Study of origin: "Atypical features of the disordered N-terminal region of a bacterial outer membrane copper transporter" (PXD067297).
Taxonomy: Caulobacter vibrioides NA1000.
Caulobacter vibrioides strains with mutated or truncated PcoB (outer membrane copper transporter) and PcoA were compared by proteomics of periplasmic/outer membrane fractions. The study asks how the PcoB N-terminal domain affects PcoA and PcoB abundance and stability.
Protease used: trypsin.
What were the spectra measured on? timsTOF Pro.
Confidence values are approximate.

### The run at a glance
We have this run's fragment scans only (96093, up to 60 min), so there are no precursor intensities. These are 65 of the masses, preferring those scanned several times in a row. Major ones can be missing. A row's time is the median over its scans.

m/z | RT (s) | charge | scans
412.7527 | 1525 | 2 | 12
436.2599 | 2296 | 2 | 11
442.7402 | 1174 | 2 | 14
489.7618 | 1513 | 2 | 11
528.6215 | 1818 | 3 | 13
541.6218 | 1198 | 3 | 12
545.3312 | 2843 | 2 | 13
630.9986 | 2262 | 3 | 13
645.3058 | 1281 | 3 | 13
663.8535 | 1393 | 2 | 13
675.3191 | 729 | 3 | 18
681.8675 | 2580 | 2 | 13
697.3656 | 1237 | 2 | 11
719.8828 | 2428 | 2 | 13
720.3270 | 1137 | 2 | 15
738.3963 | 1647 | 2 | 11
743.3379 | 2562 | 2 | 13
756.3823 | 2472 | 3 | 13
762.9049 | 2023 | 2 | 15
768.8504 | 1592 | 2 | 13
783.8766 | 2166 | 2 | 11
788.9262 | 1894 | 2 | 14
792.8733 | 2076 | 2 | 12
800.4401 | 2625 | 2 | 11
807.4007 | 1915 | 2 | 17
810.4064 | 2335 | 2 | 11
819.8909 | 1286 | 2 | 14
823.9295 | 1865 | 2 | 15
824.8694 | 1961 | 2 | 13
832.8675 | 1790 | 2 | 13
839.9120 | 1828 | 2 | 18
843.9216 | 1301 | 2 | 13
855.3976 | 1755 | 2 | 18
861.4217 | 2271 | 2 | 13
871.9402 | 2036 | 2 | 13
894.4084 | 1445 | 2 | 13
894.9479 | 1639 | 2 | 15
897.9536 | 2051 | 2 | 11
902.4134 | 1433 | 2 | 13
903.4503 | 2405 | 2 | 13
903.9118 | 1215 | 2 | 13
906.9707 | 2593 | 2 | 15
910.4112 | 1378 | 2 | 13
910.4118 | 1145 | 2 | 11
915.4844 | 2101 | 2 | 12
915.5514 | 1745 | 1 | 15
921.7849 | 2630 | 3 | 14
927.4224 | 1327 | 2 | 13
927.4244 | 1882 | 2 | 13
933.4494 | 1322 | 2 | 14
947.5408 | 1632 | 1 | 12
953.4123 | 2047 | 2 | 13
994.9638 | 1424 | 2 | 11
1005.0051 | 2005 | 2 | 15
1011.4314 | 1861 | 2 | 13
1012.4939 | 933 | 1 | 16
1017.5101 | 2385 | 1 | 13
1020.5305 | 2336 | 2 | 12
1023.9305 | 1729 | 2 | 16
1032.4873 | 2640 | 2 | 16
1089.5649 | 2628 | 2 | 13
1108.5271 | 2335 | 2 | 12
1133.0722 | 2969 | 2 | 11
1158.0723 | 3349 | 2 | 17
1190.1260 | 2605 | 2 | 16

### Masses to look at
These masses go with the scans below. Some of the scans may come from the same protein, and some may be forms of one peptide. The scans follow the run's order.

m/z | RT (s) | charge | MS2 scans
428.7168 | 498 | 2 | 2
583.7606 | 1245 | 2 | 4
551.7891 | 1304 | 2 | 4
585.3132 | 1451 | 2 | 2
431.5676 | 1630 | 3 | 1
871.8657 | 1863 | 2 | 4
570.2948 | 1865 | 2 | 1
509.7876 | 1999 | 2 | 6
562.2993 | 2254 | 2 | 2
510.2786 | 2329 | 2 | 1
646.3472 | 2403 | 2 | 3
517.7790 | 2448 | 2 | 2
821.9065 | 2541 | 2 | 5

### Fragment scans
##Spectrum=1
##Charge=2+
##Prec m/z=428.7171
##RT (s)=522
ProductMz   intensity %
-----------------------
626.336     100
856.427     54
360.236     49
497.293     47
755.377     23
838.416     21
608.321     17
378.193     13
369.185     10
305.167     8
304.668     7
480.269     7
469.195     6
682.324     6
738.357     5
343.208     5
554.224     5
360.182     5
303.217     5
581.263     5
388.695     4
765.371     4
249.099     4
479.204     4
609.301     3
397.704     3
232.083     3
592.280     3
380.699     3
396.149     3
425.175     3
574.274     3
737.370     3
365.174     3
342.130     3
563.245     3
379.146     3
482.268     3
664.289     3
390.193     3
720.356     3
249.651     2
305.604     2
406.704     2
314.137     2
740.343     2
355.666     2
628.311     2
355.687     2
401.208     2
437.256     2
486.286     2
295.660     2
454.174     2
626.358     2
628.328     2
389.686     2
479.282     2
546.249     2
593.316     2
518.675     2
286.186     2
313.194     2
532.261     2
Potential peptides: no confident match

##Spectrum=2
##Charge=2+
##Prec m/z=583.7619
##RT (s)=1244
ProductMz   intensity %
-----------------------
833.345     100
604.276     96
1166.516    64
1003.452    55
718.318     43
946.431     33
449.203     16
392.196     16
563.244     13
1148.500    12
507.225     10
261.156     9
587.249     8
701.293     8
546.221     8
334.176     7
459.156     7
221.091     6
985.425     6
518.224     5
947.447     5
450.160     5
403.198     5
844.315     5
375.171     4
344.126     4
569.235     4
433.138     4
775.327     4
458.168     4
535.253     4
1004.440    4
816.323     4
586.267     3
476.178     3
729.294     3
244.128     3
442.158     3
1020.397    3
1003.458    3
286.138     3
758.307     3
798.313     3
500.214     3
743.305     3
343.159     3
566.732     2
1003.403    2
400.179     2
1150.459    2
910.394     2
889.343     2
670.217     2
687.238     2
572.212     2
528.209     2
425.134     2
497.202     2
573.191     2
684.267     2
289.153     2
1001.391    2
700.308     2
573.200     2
Potential peptides:
  YGLDS(-h2o)DLNC(cam)K	fair, 75%
  YGLDSD(-h2o)LNC(cam)K	speculative, 10%
  none of these	speculative, 15%
Same sequence; the site is what is uncertain.
Protein: Pigment epithelium-derived factor (SERPINF1, Q95121, Bos taurus), a common contaminant
Peak annotations for the leading candidate:
  221.09 b2
  286.14 GLD internal
  334.18 b3
  343.16 DLN internal
  449.20 b4
  500.21 b5-18
  518.22 b5
  700.31 y6-18
  701.29 y6-17
  718.32 y6
  816.32 y7-17
  833.35 y7
  946.43 y8
  1003.45 y9
  1166.52 prec

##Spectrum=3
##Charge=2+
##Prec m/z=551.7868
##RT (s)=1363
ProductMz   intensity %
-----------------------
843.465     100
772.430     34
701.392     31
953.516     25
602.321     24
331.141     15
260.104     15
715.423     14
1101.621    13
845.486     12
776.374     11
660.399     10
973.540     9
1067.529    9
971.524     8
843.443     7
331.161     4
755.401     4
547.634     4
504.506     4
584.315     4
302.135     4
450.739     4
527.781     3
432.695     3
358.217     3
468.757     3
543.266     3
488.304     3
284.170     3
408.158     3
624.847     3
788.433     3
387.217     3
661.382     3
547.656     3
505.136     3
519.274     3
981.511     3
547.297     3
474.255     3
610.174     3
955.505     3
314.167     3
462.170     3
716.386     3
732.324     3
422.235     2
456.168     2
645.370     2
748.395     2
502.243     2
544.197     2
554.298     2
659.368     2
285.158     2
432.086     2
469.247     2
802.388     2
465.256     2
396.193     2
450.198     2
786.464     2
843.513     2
Potential peptides:
  MQAAVNEALR	firm, 99%
Protein: Cell development regulator SpmY (spmY, A0A0H3C7R4)
Peak annotations:
  260.10 b2
  314.17 EAL internal
  331.14 b3
  422.24 y8^2+
  543.27 prec-17^2+
  584.32 y5-18
  602.32 y5
  701.39 y6
  755.40 y7-17
  772.43 y7
  843.47 y8
  953.52 y9-18
  971.52 y9

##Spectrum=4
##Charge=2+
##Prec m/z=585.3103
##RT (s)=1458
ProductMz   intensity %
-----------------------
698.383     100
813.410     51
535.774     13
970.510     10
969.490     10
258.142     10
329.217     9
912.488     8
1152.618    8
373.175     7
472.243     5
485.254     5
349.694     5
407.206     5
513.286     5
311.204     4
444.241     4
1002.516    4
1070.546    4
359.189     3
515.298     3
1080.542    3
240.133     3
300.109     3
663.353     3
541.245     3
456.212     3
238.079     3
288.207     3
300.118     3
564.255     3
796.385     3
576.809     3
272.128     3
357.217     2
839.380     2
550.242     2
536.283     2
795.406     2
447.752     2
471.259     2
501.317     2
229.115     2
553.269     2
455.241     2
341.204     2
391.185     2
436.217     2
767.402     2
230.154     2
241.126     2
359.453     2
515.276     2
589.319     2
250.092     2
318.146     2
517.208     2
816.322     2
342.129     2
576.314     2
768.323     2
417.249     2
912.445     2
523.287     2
Potential peptides:
  VTGVDPSPELR	firm, 99%
Protein: S-adenosylmethionine-dependent methyltransferase (CCNA_03595, A0A0H3CFD5)
Peak annotations:
  230.15 a3
  240.13 b3-18
  258.14 b3
  288.21 y2
  300.12 DPS internal
  329.22 a4
  349.69 y6^2+
  357.22 b4
  373.18 TGVD internal
  407.21 y7^2+
  417.25 y3
  472.24 b5
  485.25 y9^2+
  535.77 y10^2+
  576.31 prec-18^2+
  576.81 prec-17^2+
  698.38 y6
  795.41 y7-18
  796.39 y7-17
  813.41 y7
  912.49 y8
  969.49 y9
  1070.55 y10

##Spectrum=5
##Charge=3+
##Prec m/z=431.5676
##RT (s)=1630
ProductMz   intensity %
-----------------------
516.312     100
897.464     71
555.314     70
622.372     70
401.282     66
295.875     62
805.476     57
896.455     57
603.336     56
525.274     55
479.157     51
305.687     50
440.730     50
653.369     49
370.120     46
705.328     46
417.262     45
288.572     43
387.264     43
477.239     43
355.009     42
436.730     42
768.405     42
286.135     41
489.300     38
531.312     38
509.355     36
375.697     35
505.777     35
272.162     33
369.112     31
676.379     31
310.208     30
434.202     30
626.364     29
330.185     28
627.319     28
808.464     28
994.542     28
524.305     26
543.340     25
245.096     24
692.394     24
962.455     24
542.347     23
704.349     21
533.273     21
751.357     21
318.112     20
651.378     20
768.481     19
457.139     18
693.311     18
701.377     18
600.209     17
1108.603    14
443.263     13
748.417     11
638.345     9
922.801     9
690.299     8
Potential peptides:
  SPVLQDHDLIR	firm, 99%
Protein: Cell development regulator SpmY (spmY, A0A0H3C7R4)
Peak annotations:
  375.70 y6-18^2+
  401.28 y3
  516.31 y4
  603.34 y10^2+
  653.37 y5
  768.41 y6
  896.46 y7
  1108.60 y9

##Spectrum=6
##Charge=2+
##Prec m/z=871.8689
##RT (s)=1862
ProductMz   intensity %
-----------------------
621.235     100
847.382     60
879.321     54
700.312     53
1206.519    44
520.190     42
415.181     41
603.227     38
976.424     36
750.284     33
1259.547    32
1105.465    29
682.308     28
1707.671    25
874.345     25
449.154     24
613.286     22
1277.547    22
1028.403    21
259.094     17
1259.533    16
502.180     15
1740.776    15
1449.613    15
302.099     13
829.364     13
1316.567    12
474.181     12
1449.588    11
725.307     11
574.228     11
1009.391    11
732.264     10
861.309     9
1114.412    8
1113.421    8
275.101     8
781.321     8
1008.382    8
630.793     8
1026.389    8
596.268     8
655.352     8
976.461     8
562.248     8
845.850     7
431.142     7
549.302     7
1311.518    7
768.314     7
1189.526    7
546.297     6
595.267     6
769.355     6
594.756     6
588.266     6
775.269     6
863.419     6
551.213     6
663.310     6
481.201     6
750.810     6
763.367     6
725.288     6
Potential peptides: unassigned

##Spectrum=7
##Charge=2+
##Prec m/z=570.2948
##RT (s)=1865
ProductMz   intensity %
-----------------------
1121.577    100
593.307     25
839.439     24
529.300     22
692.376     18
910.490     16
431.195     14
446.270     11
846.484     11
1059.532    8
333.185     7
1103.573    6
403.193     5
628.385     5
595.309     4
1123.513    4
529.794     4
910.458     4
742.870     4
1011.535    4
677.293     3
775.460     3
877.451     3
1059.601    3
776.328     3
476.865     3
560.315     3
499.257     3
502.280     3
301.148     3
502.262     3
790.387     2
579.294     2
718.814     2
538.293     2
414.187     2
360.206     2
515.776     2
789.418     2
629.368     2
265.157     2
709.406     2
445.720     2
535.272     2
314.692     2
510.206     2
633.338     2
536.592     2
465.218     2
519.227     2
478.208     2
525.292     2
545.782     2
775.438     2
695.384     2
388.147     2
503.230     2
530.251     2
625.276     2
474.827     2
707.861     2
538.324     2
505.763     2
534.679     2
Potential peptides:
  QTAFVM(ox)LTGR	firm, 99%
Protein: Chemotaxis receiver domain protein cheYII (CCNA_00446, A0A0H3C4P3)
Peak annotations:
  301.15 b3
  333.19 y3
  431.20 b4-17
  446.27 y4
  465.22 AFVM(ox) internal
  530.25 b5-17
  538.29 prec-64^2+
  593.31 y5
  677.29 b6-17
  692.38 y6
  775.44 y7-64
  790.39 b7-17
  839.44 y7
  846.48 y8-64
  910.49 y8
  1011.54 y9

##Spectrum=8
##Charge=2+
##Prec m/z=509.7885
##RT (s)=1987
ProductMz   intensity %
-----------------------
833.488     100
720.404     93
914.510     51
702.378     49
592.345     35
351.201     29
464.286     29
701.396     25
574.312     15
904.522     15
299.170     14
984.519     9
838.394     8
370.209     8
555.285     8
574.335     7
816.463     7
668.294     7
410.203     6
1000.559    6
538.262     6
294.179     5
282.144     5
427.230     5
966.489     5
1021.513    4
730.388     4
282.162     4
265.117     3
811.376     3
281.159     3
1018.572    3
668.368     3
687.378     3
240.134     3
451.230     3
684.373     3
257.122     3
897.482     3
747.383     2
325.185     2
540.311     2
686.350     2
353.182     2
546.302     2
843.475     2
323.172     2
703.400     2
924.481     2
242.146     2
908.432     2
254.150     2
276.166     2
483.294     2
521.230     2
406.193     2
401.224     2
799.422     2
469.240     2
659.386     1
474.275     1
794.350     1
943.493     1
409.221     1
Potential peptides:
  NALQQIGFK	firm, 99%
Protein: Chemotaxis receiver domain protein cheYII (CCNA_00446, A0A0H3C4P3)
Peak annotations:
  257.12 QQ internal
  281.16 b3-18
  282.14 b3-17
  294.18 y2
  299.17 b3
  351.20 y3
  370.21 LQQ internal
  409.22 b4-18
  410.20 b4-17
  427.23 b4
  464.29 y4
  483.29 LQQI internal
  538.26 b5-17
  555.29 b5
  592.35 y5
  668.37 b6
  720.40 y6
  816.46 y7-17
  833.49 y7
  904.52 y8

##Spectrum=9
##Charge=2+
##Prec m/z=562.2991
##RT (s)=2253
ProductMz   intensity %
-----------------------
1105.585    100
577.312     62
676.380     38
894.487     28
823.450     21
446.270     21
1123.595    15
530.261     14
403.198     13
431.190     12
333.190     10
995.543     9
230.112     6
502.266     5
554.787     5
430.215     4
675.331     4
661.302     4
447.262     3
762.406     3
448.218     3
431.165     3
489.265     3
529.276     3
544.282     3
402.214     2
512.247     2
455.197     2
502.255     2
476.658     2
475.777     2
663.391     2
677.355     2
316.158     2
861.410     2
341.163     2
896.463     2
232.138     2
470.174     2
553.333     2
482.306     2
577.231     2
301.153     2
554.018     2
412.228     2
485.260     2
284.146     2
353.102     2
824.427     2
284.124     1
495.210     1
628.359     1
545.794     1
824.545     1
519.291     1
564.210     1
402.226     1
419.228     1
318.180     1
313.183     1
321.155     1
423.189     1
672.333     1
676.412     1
Against scan 7, the neutral mass is about 15.99 Da lighter. Recurring here: that scan's b3, y3 and y4. Moved by the same mass: that scan's y5 to 577.31, y6 to 676.38, y7 to 823.45, y8 to 894.49, y9 to 995.54.
Potential peptides:
  QTAFVMLTGR	firm, 99%
Protein: Chemotaxis receiver domain protein cheYII (CCNA_00446, A0A0H3C4P3)
Peak annotations:
  230.11 b2
  232.14 y2
  284.12 b3-17
  301.15 b3
  316.16 y3-17
  318.18 AFV internal
  333.19 y3
  403.20 MLTG internal
  412.23 y7^2+
  419.23 TAFV internal
  430.22 b4-18
  431.19 b4-17
  446.27 y4
  448.22 b4
  489.27 y9-18^2+
  529.28 b5-18
  530.26 b5-17
  577.31 y5
  661.30 b6-17
  676.38 y6
  823.45 y7
  894.49 y8
  995.54 y9
  1123.60 prec

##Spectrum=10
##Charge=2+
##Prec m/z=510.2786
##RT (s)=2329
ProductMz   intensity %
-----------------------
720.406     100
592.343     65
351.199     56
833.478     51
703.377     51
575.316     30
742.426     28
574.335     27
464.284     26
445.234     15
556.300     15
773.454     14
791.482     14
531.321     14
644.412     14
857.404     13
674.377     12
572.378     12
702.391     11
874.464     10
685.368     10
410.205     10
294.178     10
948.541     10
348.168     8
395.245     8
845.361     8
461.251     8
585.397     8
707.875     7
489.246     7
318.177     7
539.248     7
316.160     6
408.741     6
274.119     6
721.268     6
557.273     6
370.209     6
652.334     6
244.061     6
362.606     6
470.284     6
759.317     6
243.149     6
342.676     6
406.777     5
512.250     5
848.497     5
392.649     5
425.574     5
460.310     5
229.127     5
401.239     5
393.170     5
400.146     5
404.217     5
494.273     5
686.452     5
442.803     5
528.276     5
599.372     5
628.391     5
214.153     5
Compared with scan 8, the neutral mass is about 0.98 Da heavier. Recurring here: that scan's y2, y3, y4, y5, y6 and y7.
Potential peptides:
  N(deam)ALQQIGFK	firm, 98%
Protein: Chemotaxis receiver domain protein cheYII (CCNA_00446, A0A0H3C4P3)
Peak annotations:
  294.18 y2
  318.18 IGF internal
  351.20 y3
  410.21 b4-18
  464.28 y4
  539.25 b5-17
  575.32 y5-17
  592.34 y5
  652.33 b6-17
  703.38 y6-17
  720.41 y6
  833.48 y7

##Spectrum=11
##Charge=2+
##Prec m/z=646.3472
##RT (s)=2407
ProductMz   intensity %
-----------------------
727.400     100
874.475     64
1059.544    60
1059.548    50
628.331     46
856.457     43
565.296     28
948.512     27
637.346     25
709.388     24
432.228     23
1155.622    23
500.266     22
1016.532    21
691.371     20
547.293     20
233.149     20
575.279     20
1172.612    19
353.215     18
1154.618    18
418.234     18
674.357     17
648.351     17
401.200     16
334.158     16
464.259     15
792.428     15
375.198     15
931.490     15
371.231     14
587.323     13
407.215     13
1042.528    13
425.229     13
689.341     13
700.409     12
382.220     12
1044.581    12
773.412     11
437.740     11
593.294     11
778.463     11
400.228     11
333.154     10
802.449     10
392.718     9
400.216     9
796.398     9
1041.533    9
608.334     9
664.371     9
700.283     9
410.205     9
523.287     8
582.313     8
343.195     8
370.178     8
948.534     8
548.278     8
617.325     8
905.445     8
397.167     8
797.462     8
Potential peptides:
  EKIEQVFGQLT	firm, 99%
Protein: Chemotaxis receiver domain protein cheYII (CCNA_00446, A0A0H3C4P3)
Peak annotations:
  233.15 y2
  333.15 FGQ internal
  343.20 y3-18
  353.22 b3-18
  371.23 b3
  400.22 y4-18
  401.20 y4-17
  418.23 y4
  432.23 QVFG internal
  437.74 b7^2+
  500.27 b4
  547.29 y5-18
  548.28 y5-17
  565.30 y5
  628.33 b5
  637.35 prec-18^2+
  664.37 y6
  709.39 b6-18
  727.40 b6
  792.43 y7
  856.46 b7-18
  874.48 b7
  931.49 b8
  1016.53 y9-18
  1041.53 b9-18
  1042.53 b9-17
  1059.55 b9
  1154.62 b10-18
  1155.62 b10-17
  1172.61 b10

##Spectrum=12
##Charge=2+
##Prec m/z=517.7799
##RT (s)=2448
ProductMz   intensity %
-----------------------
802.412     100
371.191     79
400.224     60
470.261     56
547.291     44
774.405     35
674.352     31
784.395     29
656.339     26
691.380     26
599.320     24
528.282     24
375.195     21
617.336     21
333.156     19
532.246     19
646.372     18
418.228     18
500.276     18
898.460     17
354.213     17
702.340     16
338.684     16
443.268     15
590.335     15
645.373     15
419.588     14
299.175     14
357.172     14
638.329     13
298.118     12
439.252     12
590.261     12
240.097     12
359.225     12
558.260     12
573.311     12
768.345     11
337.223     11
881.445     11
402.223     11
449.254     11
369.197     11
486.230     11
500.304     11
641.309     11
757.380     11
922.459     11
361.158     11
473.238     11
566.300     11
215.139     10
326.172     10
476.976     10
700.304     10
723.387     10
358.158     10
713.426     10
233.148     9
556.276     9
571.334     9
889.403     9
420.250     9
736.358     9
Against scan 11, the neutral mass is about 257.13 Da lighter. Shared peaks include scan 11's y2 and y4. Moved by the same mass: scan 11's b5 to 371.19 (b3 here), b6 to 470.26 (b4 here), b7 to 617.34 (b5 here), b8 to 674.35 (b6 here), b9 to 802.41 (b7 here).
Potential peptides:
  IEQVFGQLT	firm, 98%
Protein: Chemotaxis receiver domain protein cheYII (CCNA_00446, A0A0H3C4P3)
Peak annotations:
  215.14 a2
  233.15 y2
  333.16 FGQ internal
  371.19 b3
  400.22 y4-18
  418.23 y4
  470.26 b4
  547.29 y5-18
  599.32 b5-18
  617.34 b5
  656.34 b6-18
  674.35 b6
  774.41 y7-18
  784.40 b7-18
  802.41 b7
  898.46 b8-17

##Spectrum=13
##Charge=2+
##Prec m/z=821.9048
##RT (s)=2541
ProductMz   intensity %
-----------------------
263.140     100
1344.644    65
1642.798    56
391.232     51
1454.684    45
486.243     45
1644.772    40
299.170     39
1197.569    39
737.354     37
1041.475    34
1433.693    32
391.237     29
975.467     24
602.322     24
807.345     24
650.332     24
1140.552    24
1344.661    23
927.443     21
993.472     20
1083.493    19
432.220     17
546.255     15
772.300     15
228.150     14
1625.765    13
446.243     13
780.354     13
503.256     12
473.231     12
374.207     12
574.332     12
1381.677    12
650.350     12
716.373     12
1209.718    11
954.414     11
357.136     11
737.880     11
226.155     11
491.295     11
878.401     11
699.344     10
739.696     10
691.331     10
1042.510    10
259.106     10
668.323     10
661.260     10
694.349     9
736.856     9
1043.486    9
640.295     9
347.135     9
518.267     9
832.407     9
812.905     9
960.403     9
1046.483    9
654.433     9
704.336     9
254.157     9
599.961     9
Potential peptides:
  AVQFGVNNYC(cam)VKPF	firm, 99%
Protein: Chemotaxis receiver domain protein cheYII (CCNA_00446, A0A0H3C4P3)
Peak annotations:
  226.16 KP internal
  263.14 y2
  299.17 b3
  374.21 y3-17
  391.23 y3
  446.24 b4
  486.24 b5-17
  503.26 b5
  574.33 a6
  602.32 b6
  650.33 y5
  699.34 b7-17
  716.37 b7
  736.86 y12^2+
  812.91 prec-18^2+
  927.44 y7
  975.47 b9-18
  993.47 b9
  1041.48 y8
  1140.55 y9
  1197.57 y10
  1344.64 y11
  1642.80 prec

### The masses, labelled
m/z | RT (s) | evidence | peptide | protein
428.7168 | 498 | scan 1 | unlabelled | -
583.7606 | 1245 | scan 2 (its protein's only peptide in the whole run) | YGLDS(-h2o)DLNC(cam)K (site uncertain) | SERPINF1 of Bos taurus, a contaminant (rests on one peptide)
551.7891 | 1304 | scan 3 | MQAAVNEALR | spmY
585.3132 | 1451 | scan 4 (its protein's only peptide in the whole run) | VTGVDPSPELR | S-adenosylmethionine-dependent methyltransferase (A0A0H3CFD5) (rests on one peptide)
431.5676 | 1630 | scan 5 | SPVLQDHDLIR | spmY
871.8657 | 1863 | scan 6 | unlabelled | -
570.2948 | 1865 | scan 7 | QTAFVM(ox)LTGR | Chemotaxis receiver domain protein cheYII (A0A0H3C4P3)
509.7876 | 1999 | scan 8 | NALQQIGFK | Chemotaxis receiver domain protein cheYII (A0A0H3C4P3)
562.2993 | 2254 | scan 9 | QTAFVMLTGR | Chemotaxis receiver domain protein cheYII (A0A0H3C4P3)
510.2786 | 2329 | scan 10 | N(deam)ALQQIGFK | Chemotaxis receiver domain protein cheYII (A0A0H3C4P3)
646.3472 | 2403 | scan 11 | EKIEQVFGQLT | Chemotaxis receiver domain protein cheYII (A0A0H3C4P3)
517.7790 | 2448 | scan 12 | IEQVFGQLT | Chemotaxis receiver domain protein cheYII (A0A0H3C4P3)
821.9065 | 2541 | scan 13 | AVQFGVNNYC(cam)VKPF | Chemotaxis receiver domain protein cheYII (A0A0H3C4P3)

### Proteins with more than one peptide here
- Scans 3 and 5: 2 peptides of Cell development regulator SpmY (spmY, A0A0H3C7R4). These scans cover residues 93-103 and 209-218 of its 361 residues.
- Scans 7, 8, 9, 10, 11, 12 and 13: 5 peptides of Chemotaxis receiver domain protein cheYII (CCNA_00446, A0A0H3C4P3). These scans cover residues 24-32, 81-90, 99-112 and 119-129 of its 129 residues.